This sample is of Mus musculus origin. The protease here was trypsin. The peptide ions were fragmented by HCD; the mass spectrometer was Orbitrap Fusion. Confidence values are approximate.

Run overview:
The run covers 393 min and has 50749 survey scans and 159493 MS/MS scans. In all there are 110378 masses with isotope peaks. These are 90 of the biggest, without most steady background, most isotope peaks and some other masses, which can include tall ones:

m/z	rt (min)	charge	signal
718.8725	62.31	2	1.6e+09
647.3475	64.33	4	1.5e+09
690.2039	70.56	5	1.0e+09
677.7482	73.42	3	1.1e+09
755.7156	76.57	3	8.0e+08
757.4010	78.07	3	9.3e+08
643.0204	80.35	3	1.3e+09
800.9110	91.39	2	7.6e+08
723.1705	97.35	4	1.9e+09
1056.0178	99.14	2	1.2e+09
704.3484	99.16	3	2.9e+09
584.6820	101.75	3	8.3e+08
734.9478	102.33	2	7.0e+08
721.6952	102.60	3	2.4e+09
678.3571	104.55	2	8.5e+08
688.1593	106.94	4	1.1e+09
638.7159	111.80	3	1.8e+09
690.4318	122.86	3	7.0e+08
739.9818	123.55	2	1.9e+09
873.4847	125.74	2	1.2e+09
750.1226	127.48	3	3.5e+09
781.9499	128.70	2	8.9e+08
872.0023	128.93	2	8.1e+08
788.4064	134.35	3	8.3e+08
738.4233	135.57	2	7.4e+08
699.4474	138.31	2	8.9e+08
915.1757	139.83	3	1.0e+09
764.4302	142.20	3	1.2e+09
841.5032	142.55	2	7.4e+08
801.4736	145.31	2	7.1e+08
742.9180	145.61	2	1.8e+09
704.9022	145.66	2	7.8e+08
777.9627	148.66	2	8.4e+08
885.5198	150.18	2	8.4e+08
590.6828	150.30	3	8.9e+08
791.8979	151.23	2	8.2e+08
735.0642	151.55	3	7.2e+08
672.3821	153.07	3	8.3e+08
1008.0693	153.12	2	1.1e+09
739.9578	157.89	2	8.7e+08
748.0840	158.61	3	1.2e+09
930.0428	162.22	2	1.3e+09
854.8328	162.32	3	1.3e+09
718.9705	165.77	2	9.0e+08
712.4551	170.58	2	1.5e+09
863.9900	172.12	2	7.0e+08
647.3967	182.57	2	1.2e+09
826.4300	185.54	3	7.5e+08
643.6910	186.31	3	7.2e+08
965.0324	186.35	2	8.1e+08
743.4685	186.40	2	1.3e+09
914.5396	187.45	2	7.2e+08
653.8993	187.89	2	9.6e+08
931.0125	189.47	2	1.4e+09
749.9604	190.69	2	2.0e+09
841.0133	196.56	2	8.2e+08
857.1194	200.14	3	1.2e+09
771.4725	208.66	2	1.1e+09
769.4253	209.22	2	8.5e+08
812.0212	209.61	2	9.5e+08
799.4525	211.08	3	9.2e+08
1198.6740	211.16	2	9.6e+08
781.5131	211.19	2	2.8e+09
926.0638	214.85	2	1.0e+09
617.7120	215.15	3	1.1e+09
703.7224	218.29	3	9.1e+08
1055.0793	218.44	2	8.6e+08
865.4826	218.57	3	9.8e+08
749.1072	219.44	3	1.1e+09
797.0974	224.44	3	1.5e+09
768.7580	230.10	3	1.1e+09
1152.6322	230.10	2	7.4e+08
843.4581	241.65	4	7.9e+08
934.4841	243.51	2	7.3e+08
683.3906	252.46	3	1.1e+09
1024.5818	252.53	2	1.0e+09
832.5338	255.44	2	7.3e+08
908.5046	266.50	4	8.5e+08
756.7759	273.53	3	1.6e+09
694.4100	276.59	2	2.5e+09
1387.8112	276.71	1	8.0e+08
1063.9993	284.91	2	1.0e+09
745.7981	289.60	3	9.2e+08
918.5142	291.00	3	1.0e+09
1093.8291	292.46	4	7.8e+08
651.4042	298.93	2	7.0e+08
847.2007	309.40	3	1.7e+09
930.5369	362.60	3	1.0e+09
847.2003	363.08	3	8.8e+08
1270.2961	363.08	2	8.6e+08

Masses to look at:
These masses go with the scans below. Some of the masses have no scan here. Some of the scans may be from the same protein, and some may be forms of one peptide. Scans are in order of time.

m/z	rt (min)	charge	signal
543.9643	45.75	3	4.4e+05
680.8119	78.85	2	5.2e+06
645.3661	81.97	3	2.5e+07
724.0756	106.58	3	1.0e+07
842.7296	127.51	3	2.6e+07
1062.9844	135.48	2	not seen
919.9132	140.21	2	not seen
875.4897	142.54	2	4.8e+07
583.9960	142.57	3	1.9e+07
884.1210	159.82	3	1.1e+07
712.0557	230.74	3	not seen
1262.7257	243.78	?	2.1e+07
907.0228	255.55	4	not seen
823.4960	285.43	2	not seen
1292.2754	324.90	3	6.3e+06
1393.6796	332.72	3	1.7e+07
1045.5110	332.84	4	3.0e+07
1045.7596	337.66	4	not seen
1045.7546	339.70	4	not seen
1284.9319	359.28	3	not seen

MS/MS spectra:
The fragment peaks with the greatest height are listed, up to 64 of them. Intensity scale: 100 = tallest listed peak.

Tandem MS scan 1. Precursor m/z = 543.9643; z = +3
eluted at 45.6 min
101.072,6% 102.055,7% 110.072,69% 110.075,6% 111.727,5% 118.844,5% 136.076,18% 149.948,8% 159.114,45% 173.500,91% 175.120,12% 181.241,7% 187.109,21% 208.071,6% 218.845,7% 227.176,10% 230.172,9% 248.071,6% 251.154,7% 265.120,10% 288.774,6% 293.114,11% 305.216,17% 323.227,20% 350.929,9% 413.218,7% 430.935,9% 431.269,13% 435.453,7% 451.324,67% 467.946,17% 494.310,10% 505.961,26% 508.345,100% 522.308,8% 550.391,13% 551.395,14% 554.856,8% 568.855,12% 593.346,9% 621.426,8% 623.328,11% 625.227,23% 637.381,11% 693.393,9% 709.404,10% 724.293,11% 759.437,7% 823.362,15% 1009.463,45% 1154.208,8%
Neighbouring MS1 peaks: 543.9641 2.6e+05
Assigned peaks: 451.324: y1, 508.345: y2, 621.426: y3, 623.328: y9^2+, 187.109: b2, 522.308: b5, 593.346: b6, 1009.463: b10, 159.114: a2, 494.310: a5, 102.055: immonium E, 110.072: immonium H, 305.216: intact tag
Interpretation: SVVVHAGEDDLGK[+304.2071] [0.99]
Source protein: Extracellular superoxide dismutase [Cu-Zn] (Sod3, O09164)

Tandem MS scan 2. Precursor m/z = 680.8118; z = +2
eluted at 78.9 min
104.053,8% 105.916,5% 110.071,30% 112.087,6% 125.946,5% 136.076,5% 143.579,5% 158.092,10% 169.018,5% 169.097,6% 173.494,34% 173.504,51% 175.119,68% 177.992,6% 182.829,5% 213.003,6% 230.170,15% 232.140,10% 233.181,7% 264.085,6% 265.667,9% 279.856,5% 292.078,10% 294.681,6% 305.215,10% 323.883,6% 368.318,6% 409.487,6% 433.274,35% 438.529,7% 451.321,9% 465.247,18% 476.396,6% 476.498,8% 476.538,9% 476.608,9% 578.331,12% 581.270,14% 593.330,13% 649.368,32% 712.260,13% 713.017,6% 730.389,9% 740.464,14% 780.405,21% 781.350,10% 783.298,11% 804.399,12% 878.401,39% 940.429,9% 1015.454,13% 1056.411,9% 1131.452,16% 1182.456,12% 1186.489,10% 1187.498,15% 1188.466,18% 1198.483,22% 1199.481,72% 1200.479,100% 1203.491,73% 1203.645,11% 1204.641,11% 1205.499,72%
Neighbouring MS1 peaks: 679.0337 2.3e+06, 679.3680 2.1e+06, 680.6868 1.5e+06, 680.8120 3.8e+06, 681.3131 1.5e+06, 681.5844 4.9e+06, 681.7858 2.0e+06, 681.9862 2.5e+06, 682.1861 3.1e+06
Assigned peaks: 175.119: y1, 712.260: y5, 783.298: y6, 465.247: b1, 578.331: b2, 649.368: b3, 780.405: b4, 158.092: y1-NH3, 104.053: immonium M, 112.087: immonium R-NH3, 305.215: intact tag
Interpretation: [+304.2071]-C[+57.0215]IAMC[+57.0215]MDR [0.99]
Source protein: Mitochondrial import inner membrane translocase subunit Tim13 (Timm13, P62075)

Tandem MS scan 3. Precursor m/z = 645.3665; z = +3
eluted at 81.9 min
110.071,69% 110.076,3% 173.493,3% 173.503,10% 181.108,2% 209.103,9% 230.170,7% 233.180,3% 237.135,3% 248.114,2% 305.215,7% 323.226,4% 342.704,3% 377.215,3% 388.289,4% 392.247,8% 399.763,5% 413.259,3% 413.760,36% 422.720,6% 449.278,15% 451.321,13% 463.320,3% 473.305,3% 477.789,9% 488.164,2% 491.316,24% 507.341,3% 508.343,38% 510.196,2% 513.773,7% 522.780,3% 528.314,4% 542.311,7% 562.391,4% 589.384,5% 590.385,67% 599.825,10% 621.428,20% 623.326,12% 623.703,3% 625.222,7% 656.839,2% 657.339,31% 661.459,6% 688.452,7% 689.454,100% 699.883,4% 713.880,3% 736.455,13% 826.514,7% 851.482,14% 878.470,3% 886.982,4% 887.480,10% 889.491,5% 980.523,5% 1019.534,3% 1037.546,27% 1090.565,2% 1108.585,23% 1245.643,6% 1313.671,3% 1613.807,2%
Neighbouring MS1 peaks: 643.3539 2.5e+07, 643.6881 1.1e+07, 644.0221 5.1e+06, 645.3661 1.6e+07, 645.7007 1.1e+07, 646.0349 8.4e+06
Against scan 1, this peptide measures about 304.21 Da heavier. The peaks in common include that scan's y1, y2, y3 and y9^2+. Shifted by that mass: scan 1's b2 to 491.316, b5 to 826.514, b10 to 1313.671.
Assigned peaks: 451.321: y1, 508.343: y2, 621.428: y3, 736.455: y4, 851.482: y5, 980.523: y6, 1037.546: y7, 1108.585: y8, 1245.643: y9, 623.326: y9^2+, 392.247: b1, 491.316: b2, 590.385: b3, 689.454: b4, 826.514: b5, 413.760: b5^2+, 449.278: b6^2+, 477.789: b7^2+, 542.311: b8^2+, 599.825: b9^2+, 1313.671: b10, 657.339: b10^2+, 713.880: b11^2+, 1019.534: y7-H2O, 1090.565: y8-H2O, 473.305: b2-H2O, 463.320: a2, 562.391: a3, 661.459: a4, 181.108: internal-HA-CO, 209.103: internal-HA, 237.135: internal-VH, 110.071: immonium H, 305.215: intact tag
Interpretation: [+304.2071]-SVVVHAGEDDLGK[+304.2071] [0.99]
Source protein: Extracellular superoxide dismutase [Cu-Zn] (Sod3, O09164)

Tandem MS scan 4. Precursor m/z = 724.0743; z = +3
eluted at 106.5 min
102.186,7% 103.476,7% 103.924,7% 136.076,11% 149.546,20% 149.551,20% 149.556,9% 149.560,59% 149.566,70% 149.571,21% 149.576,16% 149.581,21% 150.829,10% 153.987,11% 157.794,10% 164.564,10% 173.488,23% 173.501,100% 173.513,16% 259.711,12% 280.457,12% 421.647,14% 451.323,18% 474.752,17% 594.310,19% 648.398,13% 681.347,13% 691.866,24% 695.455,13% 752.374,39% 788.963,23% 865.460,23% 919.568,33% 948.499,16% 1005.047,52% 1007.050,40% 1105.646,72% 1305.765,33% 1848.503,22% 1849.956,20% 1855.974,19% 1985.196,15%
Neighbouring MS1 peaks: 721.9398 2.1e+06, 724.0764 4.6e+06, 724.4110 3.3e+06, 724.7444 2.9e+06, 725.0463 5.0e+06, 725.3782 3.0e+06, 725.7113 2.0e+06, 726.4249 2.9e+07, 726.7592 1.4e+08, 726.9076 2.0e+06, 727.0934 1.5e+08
Assigned peaks: 919.568: y6, 1105.646: y7, 1305.765: y9, 788.963: y12^2+, 594.310: b3, 681.347: b4, 752.374: b5, 865.460: b6, 948.499: b7-H2O, 648.398: internal-GTGK[+304.2071]
Interpretation: [+304.2071]-SSDSALTVWGTGK[+304.2071]PR [0.90]
Source protein: GDP-L-fucose synthase (Gfus, P23591)

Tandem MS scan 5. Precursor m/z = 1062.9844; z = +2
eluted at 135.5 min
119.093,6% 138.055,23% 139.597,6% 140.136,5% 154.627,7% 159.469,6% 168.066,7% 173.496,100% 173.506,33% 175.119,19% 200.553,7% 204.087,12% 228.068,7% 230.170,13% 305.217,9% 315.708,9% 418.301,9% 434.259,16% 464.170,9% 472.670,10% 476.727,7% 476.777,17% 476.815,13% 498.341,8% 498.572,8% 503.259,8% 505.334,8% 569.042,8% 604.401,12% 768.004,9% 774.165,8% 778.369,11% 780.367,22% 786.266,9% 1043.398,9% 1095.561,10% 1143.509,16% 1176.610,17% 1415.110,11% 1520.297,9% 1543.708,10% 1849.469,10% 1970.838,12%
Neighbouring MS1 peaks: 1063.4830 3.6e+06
Assigned peaks: 175.119: y1, 503.259: y4, 780.367: y6, 1143.509: y9, 434.259: b1, 778.369: b4-H2O, 305.217: intact tag
Interpretation: [+304.2071]-ETC[+57.0215]TWFTDNYEQAR [0.90]
Source protein: GDP-L-fucose synthase (Gfus, P23591)

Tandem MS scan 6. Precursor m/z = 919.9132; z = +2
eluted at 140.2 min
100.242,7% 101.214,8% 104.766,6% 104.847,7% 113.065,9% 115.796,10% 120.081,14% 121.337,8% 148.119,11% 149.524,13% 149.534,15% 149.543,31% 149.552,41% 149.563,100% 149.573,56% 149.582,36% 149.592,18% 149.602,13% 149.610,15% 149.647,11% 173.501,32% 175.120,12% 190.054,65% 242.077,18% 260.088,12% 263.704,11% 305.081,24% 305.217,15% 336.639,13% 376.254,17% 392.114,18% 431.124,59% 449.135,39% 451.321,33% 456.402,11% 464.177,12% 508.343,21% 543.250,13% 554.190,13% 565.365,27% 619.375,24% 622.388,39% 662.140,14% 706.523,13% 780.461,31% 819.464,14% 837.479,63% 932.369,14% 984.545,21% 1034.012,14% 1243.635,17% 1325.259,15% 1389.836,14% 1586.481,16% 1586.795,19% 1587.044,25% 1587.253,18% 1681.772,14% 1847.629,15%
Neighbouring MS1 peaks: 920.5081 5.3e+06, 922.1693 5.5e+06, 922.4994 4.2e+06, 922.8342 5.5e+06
Assigned peaks: 451.321: y1, 508.343: y2, 565.365: y3, 622.388: y4, 780.461: y6, 837.479: y7, 984.545: y8, 1243.635: y11, 190.054: b1, 305.081: b2, 392.114: b3, 449.135: b4, 819.464: y7-H2O, 431.124: b4-H2O, 242.077: internal-DSG-H2O, 260.088: internal-DSG, 120.081: immonium F, 305.217: intact tag
Interpretation: [+42.0106]-M[+15.9949]DSGFGSDFGGTGGGK[+304.2071] [0.99]
Source protein: Mitochondrial import inner membrane translocase subunit Tim13 (Timm13, P62075)

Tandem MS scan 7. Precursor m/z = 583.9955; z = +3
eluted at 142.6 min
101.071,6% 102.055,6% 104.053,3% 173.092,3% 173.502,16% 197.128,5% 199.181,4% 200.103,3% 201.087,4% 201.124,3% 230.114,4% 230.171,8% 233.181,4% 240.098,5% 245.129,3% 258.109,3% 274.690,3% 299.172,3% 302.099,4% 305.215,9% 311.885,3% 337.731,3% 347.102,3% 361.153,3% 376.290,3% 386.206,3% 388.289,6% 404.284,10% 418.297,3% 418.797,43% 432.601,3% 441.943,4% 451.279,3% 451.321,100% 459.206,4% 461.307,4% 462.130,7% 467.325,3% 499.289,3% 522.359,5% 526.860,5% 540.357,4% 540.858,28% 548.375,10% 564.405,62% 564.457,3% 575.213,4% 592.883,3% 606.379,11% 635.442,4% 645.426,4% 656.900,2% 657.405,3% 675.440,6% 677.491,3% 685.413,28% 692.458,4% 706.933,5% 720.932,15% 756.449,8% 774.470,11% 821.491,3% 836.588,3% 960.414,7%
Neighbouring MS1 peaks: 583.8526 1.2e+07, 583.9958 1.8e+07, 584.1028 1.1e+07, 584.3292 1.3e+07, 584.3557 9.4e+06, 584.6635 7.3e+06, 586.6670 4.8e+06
Assigned peaks: 451.321: y1, 564.405: y2, 677.491: y3, 299.172: b3, 386.206: b4, 499.289: b5, 960.414: b9, 302.099: internal-GED, 347.102: internal-C[+57.0215]GE, 361.153: internal-SLC[+57.0215], 462.130: internal-C[+57.0215]GED, 101.071: immonium Q, 102.055: immonium E, 305.215: intact tag
Interpretation: VAQSLC[+57.0215]GEDLIIK[+304.2071] [0.99]
Source protein: TAR DNA-binding protein 43 (Tardbp, Q921F2)

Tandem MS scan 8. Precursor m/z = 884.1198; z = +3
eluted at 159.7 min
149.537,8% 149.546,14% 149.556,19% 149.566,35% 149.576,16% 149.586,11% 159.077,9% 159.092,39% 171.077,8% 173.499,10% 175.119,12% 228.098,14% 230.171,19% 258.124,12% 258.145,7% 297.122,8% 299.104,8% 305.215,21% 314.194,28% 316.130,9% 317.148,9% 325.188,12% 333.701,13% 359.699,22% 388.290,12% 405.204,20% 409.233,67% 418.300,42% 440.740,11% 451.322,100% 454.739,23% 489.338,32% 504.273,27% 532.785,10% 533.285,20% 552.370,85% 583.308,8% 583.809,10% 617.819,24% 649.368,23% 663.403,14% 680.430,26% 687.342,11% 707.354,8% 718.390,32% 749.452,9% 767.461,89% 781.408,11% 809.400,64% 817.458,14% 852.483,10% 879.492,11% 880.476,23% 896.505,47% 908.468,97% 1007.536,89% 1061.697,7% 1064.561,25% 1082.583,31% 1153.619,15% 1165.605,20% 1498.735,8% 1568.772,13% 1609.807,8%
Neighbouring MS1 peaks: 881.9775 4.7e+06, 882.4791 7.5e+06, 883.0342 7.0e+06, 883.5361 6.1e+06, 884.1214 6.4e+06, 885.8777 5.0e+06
Assigned peaks: 451.322: y1, 552.370: y2, 680.430: y3, 767.461: y4, 896.505: y5, 1082.583: y6, 1153.619: y7, 418.300: b1, 489.338: b2, 649.368: b3, 809.400: b4, 908.468: b5, 1007.536: b6, 1064.561: b7, 1165.605: b8, 1568.772: b13, 663.403: y3-NH3, 749.452: y4-H2O, 533.285: y6-NH3^2+, 781.408: a4, 880.476: a5, 159.077: internal-GT, 258.124: internal-AW, 258.145: internal-VGT, 316.130: internal-WE, 317.148: internal-SQT, 159.092: immonium W, 305.215: intact tag
Interpretation: [+304.2071]-LAC[+57.0215]C[+57.0215]VVGTSSSAAWESQTK[+304.2071] [0.99]
Source protein: Extracellular superoxide dismutase [Cu-Zn] (Sod3, O09164)

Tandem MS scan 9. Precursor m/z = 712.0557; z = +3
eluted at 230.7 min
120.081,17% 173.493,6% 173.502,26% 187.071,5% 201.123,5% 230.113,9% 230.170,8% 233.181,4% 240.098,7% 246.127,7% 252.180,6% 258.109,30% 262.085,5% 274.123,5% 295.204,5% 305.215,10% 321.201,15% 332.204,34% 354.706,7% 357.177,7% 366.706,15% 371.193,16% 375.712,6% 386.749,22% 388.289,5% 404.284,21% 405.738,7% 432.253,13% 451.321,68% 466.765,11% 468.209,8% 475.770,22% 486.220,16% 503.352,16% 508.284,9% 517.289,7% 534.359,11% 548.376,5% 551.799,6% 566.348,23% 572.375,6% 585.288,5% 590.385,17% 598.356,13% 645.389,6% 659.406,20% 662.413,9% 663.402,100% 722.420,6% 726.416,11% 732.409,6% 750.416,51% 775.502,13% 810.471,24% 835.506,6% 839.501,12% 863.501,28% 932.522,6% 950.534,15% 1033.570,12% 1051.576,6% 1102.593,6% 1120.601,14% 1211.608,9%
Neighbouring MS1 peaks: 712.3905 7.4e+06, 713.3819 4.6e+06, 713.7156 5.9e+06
Assigned peaks: 451.321: y1, 566.348: y2, 663.402: y3, 332.204: y3^2+, 810.471: y4, 405.738: y4^2+, 404.284: b1, 503.352: b2, 590.385: b3, 750.416: b4, 863.501: b5, 950.534: b6, 1051.576: b7, 1211.608: b8, 645.389: y3-H2O, 572.375: b3-H2O, 732.409: b4-H2O, 932.522: b6-H2O, 1033.570: b7-H2O, 722.420: a4, 835.506: a5, 201.123: internal-LS, 246.127: internal-C[+57.0215]L-CO, 262.085: internal-TC[+57.0215], 274.123: internal-C[+57.0215]L, 120.081: immonium F, 305.215: intact tag
Interpretation: [+304.2071]-VVSC[+57.0215]LSTC[+57.0215]IFPDK[+304.2071] [0.99]
Source protein: GDP-L-fucose synthase (Gfus, P23591)

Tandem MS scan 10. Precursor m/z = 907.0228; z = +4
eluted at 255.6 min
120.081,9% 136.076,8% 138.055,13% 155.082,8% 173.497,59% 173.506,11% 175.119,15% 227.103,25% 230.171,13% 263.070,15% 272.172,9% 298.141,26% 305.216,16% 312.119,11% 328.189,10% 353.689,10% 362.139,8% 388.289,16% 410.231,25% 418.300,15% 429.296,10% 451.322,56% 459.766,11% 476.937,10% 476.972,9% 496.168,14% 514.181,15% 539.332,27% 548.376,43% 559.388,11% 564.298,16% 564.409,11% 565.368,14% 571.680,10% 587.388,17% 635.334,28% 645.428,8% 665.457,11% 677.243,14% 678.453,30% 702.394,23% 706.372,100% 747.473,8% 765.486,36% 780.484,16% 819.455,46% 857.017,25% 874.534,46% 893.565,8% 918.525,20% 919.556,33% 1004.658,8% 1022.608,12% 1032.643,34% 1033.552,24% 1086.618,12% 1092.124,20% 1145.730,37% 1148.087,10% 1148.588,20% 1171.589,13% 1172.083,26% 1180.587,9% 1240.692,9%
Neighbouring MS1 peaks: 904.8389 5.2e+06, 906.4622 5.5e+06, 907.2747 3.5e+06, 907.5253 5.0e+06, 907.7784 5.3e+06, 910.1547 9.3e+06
Assigned peaks: 451.322: y1, 548.376: y2, 874.534: y6, 1086.618: y8, 539.332: y10^3+, 857.017: y11^2+, 571.680: y11^3+, 1092.124: y16^2+, 1240.692: y19^2+, 418.300: b1, 565.368: b2, 678.453: b3, 765.486: b4, 919.556: b6, 1032.643: b7, 1145.730: b8, 747.473: b4-H2O, 298.141: internal-PEA, 120.081: immonium F, 305.216: intact tag
Interpretation: [+304.2071]-LFISPGLLPEAPTQSGPPK[+304.2071]PDPAGTPK[+304.2071] [0.99]
Source protein: Protein GPR108 (Gpr108, Q91WD0)
Likely also present: [+304.2071]-SGDAAIVDMVPGK[+304.2071]PM[+15.9949]C[+57.0215]VESFSDYPPLGR, charge 4, m/z 905.71; its peaks: 175.119: y1, 564.298: b3, 635.334: b4, 702.394: y6, 706.372: b5, 819.455: b6, 918.525: b7, 1033.552: b8

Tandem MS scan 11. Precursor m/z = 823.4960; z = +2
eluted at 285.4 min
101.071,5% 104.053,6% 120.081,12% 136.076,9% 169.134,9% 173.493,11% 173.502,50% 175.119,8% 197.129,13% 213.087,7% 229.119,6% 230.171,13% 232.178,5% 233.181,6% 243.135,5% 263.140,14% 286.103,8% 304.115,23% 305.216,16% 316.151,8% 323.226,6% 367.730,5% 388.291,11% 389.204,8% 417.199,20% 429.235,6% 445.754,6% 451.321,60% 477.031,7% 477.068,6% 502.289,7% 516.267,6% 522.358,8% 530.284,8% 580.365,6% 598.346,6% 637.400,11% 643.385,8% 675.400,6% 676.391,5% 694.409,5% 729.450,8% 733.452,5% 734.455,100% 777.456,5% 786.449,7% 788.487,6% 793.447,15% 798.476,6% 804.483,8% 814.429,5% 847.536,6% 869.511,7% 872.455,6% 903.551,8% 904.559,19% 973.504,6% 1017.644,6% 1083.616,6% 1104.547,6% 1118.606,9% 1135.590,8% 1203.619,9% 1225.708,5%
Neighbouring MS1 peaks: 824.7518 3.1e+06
Assigned peaks: 451.321: y1, 637.400: y2, 734.455: y3, 847.536: y4, 904.559: y5, 1017.644: y6, 304.115: b3, 417.199: b4, 530.284: b5, 286.103: b3-H2O, 389.204: a4, 502.289: a5, 316.151: internal-SDL, 429.235: internal-SDLI, 305.216: intact tag
Interpretation: TSDLIVLGLPWK[+304.2071] [0.99]
Source protein: TAR DNA-binding protein 43 (Tardbp, Q921F2)

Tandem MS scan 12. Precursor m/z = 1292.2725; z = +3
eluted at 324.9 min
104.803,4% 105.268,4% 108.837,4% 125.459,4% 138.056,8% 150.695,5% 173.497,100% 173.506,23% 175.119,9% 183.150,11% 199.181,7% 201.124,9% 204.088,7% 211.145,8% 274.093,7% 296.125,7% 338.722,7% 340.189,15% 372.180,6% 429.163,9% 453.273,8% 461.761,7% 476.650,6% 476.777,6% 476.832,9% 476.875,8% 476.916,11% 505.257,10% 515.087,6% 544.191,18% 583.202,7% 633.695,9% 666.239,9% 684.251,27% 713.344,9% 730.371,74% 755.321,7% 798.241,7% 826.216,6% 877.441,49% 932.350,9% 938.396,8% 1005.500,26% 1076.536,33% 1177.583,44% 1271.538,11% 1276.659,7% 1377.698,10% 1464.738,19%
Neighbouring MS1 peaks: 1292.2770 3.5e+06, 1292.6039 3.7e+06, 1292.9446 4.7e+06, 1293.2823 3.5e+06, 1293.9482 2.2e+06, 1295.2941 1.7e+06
Assigned peaks: 175.119: y1, 505.257: y4, 730.371: y7, 877.441: y8, 1005.500: y9, 1076.536: y10, 1177.583: y11, 1276.659: y12, 1377.698: y13, 1464.738: y14, 201.124: b2, 932.350: b8, 1271.538: b11, 713.344: y7-NH3, 183.150: internal-PI-CO, 211.145: internal-PI, 340.189: internal-EPI, 429.163: internal-PSED, 453.273: internal-PIEI, 544.191: internal-PSEDD
Interpretation: VTEDENDEPIEIPSEDDGTVLLSTVTAQFPGAC[+57.0215]GLR [0.90]
Source protein: TAR DNA-binding protein 43 (Tardbp, Q921F2)

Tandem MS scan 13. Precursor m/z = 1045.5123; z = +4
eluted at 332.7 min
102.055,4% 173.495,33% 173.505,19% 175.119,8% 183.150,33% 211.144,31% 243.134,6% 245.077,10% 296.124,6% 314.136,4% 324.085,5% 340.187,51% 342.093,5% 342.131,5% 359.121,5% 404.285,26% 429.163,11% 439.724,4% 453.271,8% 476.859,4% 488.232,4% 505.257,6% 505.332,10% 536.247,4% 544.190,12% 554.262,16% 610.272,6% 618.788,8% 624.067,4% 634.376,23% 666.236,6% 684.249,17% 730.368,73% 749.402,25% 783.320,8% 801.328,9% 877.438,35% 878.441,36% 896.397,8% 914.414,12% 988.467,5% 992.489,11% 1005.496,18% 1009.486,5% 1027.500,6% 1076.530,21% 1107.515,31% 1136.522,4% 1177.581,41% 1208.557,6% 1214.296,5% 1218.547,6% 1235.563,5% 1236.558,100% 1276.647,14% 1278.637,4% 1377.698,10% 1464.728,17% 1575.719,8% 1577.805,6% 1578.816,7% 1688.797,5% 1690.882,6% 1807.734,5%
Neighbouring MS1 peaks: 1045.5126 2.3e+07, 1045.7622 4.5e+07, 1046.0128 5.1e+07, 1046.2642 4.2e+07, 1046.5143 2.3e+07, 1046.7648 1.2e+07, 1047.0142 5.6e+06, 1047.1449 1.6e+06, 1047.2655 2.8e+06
Against scan 12, this peptide measures about 304.22 Da heavier. Shared peaks include that scan's y7, y8, y9, y10, y11, y12, y13 and y14. Moved by the same mass: scan 12's b8 to 1236.558.
Assigned peaks: 175.119: y1, 505.257: y4, 730.368: y7, 877.438: y8, 1005.496: y9, 1076.530: y10, 1177.581: y11, 1276.647: y12, 1377.698: y13, 1464.728: y14, 1577.805: y15, 404.285: b1, 505.332: b2, 634.376: b3, 749.402: b4, 878.441: b5, 992.489: b6, 1107.515: b7, 1236.558: b8, 488.232: y4-NH3, 988.467: y9-NH3, 1218.547: b8-H2O, 1208.557: a8, 183.150: internal-PI-CO, 211.144: internal-PI, 243.134: internal-IE, 245.077: internal-ED, 296.124: internal-PSE-H2O, 314.136: internal-PSE, 340.187: internal-EPI, 342.131: internal-DEP, 359.121: internal-DEN, 429.163: internal-PSED, 453.271: internal-PIEI, 544.190: internal-PSEDD, 102.055: immonium E, 1578.816: y15 M+1
Interpretation: [+304.2071]-VTEDENDEPIEIPSEDDGTVLLSTVTAQFPGAC[+57.0215]GLR [0.99]
Source protein: TAR DNA-binding protein 43 (Tardbp, Q921F2)

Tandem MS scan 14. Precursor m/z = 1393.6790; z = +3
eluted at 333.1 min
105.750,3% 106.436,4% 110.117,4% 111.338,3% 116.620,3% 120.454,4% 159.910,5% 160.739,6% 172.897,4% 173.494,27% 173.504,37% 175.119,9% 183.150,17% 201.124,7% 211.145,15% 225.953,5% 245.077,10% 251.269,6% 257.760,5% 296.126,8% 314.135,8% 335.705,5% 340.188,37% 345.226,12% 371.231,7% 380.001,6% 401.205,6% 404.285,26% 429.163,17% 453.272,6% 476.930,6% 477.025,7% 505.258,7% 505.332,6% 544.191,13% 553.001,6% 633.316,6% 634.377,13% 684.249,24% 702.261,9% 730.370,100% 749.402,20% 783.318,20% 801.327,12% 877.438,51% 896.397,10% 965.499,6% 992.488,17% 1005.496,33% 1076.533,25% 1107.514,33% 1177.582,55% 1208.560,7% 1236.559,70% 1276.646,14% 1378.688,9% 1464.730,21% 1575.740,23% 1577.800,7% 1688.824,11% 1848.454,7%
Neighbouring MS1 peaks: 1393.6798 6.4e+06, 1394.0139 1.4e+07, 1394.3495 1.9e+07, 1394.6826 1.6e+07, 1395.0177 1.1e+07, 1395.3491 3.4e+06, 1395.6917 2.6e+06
The same neutral mass as scan 13, at another charge and at about the same time. Shared peaks include scan 13's y4, y7, y8, y9, y10, y11, y12 and y14.
Assigned peaks: 175.119: y1, 345.226: y3, 505.258: y4, 633.316: y6, 730.370: y7, 877.438: y8, 1005.496: y9, 1076.533: y10, 1177.582: y11, 1276.646: y12, 1464.730: y14, 404.285: b1, 505.332: b2, 634.377: b3, 749.402: b4, 992.488: b6, 1107.514: b7, 1236.559: b8, 1575.740: b11, 1688.824: b12, 1208.560: a8, 183.150: internal-PI-CO, 201.124: internal-TV, 211.145: internal-PI, 245.077: internal-ED, 296.126: internal-PSE-H2O, 314.135: internal-PSE, 340.188: internal-EPI, 371.231: internal-GTVL, 429.163: internal-PSED, 453.272: internal-PIEI, 544.191: internal-PSEDD
Interpretation: [+304.2071]-VTEDENDEPIEIPSEDDGTVLLSTVTAQFPGAC[+57.0215]GLR [0.99]
Source protein: TAR DNA-binding protein 43 (Tardbp, Q921F2)

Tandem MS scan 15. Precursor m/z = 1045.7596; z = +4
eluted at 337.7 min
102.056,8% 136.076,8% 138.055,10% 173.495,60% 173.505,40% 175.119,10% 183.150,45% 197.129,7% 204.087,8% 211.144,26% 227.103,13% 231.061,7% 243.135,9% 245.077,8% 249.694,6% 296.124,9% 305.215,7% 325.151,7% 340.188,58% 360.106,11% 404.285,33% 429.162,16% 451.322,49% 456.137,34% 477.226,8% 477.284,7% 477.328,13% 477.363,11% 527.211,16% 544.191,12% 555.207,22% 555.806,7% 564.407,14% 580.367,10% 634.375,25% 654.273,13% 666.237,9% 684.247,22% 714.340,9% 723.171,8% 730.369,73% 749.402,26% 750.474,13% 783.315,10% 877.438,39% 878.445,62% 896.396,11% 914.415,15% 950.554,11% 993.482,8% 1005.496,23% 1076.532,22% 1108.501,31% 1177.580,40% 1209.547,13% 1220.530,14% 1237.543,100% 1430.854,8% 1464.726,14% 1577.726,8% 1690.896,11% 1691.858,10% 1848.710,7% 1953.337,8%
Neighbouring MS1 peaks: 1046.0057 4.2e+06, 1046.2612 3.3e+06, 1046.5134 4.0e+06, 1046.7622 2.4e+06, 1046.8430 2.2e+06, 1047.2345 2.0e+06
Compared with scan 13, this peptide measures about 0.99 Da heavier. Recurring here: scan 13's b5, y1, y7, y8, y9, y10, y11 and y14. Moved by the same mass: scan 13's b7 to 1108.501, b8 to 1237.543.
Assigned peaks: 175.119: y1, 730.369: y7, 877.438: y8, 1005.496: y9, 1076.532: y10, 1177.580: y11, 1464.726: y14, 1690.896: y16, 404.285: b1, 634.375: b3, 749.402: b4, 878.445: b5, 1108.501: b7, 1237.543: b8, 1209.547: a8, 183.150: internal-PI-CO, 211.144: internal-PI, 227.103: internal-EP, 231.061: internal-N[+0.9840]D, 243.135: internal-IE, 245.077: internal-ED, 340.188: internal-EPI, 360.106: internal-DEN[+0.9840], 429.162: internal-PSED, 544.191: internal-PSEDD, 102.056: immonium E, 305.215: intact tag
Interpretation: [+304.2071]-VTEDEN[+0.9840]DEPIEIPSEDDGTVLLSTVTAQFPGAC[+57.0215]GLR [0.90]
Source protein: TAR DNA-binding protein 43 (Tardbp, Q921F2)

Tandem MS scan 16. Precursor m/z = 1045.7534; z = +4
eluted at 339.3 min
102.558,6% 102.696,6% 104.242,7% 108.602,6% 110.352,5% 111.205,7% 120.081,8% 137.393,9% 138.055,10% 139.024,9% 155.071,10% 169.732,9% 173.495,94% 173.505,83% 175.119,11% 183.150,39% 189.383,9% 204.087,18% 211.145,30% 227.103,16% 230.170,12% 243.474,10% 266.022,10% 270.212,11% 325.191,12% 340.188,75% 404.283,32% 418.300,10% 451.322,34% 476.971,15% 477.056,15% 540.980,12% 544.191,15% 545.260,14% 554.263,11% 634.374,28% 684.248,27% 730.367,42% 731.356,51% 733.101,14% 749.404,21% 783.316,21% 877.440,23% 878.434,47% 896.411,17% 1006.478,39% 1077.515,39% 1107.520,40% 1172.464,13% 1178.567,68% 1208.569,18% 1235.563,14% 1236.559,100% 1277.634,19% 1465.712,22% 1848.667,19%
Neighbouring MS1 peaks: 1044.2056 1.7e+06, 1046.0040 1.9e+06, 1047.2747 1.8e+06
Same precursor as scan 15, but 2 min later. A modification may sit on another residue here, which would move the fragments between the two sites. Shared peaks include scan 15's b1, b3, b4, y1, y7 and y8.
Assigned peaks: 175.119: y1, 730.367: y7, 877.440: y8, 1006.478: y9, 1077.515: y10, 1178.567: y11, 1277.634: y12, 1465.712: y14, 404.283: b1, 634.374: b3, 749.404: b4, 1107.520: b7, 1236.559: b8, 1208.569: a8, 340.188: internal-EPI, 544.191: internal-PSEDD, 120.081: immonium F
Interpretation: [+304.2071]-VTEDENDEPIEIPSEDDGTVLLSTVTAQ[+0.9840]FPGAC[+57.0215]GLR [0.90]
Source protein: TAR DNA-binding protein 43 (Tardbp, Q921F2)

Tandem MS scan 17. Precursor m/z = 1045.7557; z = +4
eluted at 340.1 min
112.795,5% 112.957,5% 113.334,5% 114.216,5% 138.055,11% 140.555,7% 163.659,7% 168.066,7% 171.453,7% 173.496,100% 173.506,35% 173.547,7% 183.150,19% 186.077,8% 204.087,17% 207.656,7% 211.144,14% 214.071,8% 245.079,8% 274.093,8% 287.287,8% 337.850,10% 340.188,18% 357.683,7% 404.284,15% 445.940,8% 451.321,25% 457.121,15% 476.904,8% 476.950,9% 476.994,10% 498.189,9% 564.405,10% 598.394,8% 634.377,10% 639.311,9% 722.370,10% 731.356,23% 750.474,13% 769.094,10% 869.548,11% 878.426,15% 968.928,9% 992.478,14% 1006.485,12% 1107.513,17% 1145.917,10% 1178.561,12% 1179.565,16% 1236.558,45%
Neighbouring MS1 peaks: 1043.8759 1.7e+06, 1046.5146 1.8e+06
Assigned peaks: no assignments
Interpretation: no reliable match

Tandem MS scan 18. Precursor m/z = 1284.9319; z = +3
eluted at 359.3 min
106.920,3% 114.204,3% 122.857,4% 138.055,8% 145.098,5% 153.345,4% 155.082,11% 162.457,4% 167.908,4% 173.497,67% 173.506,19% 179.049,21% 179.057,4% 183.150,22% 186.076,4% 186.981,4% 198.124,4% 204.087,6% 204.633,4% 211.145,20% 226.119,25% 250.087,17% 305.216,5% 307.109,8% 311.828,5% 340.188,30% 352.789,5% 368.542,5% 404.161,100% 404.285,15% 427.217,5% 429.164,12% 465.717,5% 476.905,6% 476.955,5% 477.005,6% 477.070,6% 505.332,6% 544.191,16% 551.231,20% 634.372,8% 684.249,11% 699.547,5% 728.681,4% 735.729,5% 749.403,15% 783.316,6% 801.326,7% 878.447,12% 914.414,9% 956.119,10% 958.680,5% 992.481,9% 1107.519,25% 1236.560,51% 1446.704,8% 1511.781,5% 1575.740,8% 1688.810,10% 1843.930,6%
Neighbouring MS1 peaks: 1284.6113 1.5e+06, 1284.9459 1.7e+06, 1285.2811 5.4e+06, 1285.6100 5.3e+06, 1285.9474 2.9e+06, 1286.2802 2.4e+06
Against scan 14, this peptide measures about 326.24 Da lighter. Recurring here: scan 14's b1, b2, b3, b4, b6, b7, b8 and b11.
Assigned peaks: 179.049: y1, 250.087: y2, 307.109: y3, 404.161: y4, 551.231: y5, 404.285: b1, 505.332: b2, 634.372: b3, 749.403: b4, 878.447: b5, 992.481: b6, 1107.519: b7, 1236.560: b8, 1446.704: b10, 1575.740: b11, 155.082: internal-PG, 183.150: internal-PI-CO, 211.145: internal-PI, 226.119: internal-PGA, 340.188: internal-EPI, 427.217: internal-EIPS, 429.164: internal-PSED, 544.191: internal-PSEDD, 305.216: intact tag
Interpretation: [+304.2071]-VTEDENDEPIEIPSEDDGTVLLSTVTAQFPGAC[+57.0215] [0.90]
Source protein: TAR DNA-binding protein 43 (Tardbp, Q921F2)

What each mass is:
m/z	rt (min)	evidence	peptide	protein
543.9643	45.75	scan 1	SVVVHAGEDDLGK[+304.2071]	Sod3
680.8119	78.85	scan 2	[+304.2071]-C[+57.0215]IAMC[+57.0215]MDR	Timm13
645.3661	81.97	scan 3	[+304.2071]-SVVVHAGEDDLGK[+304.2071]	Sod3
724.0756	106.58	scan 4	[+304.2071]-SSDSALTVWGTGK[+304.2071]PR	Gfus
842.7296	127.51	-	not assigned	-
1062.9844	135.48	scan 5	[+304.2071]-ETC[+57.0215]TWFTDNYEQAR	Gfus
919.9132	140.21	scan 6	[+42.0106]-M[+15.9949]DSGFGSDFGGTGGGK[+304.2071]	Timm13
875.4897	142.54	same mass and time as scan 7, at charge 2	VAQSLC[+57.0215]GEDLIIK[+304.2071]	Tardbp
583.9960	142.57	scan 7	VAQSLC[+57.0215]GEDLIIK[+304.2071]	Tardbp
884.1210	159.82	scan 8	[+304.2071]-LAC[+57.0215]C[+57.0215]VVGTSSSAAWESQTK[+304.2071]	Sod3
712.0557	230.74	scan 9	[+304.2071]-VVSC[+57.0215]LSTC[+57.0215]IFPDK[+304.2071]	Gfus
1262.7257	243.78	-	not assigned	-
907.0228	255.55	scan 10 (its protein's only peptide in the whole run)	[+304.2071]-LFISPGLLPEAPTQSGPPK[+304.2071]PDPAGTPK[+304.2071]	Gpr108 (rests on one peptide)
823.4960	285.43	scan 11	TSDLIVLGLPWK[+304.2071]	Tardbp
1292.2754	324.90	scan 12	VTEDENDEPIEIPSEDDGTVLLSTVTAQFPGAC[+57.0215]GLR	Tardbp
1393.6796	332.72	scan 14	[+304.2071]-VTEDENDEPIEIPSEDDGTVLLSTVTAQFPGAC[+57.0215]GLR	Tardbp
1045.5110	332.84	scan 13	[+304.2071]-VTEDENDEPIEIPSEDDGTVLLSTVTAQFPGAC[+57.0215]GLR	Tardbp
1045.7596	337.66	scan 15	[+304.2071]-VTEDEN[+0.9840]DEPIEIPSEDDGTVLLSTVTAQFPGAC[+57.0215]GLR	Tardbp
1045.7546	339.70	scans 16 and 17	[+304.2071]-VTEDENDEPIEIPSEDDGTVLLSTVTAQ[+0.9840]FPGAC[+57.0215]GLR	Tardbp
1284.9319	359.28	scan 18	[+304.2071]-VTEDENDEPIEIPSEDDGTVLLSTVTAQFPGAC[+57.0215]	Tardbp

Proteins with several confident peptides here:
- Scans 1, 3 and 8: 2 peptides of Extracellular superoxide dismutase [Cu-Zn] (Sod3, O09164). These scans cover residues 191-203 and 219-237 of its 251 residues.
- Scans 2 and 6: 2 peptides of Mitochondrial import inner membrane translocase subunit Tim13 (Timm13, P62075). These scans cover residues 1-16 and 65-72 of its 95 residues.
- Scans 4, 5 and 9: 3 peptides of GDP-L-fucose synthase (Gfus, P23591). These scans cover residues 109-121, 200-214 and 307-320 of its 321 residues.
- Scans 7, 11, 12, 13, 14, 15, 16 and 18: 4 peptides of TAR DNA-binding protein 43 (Tardbp, Q921F2). These scans cover residues 7-42, 103-114 and 239-251 of its 414 residues.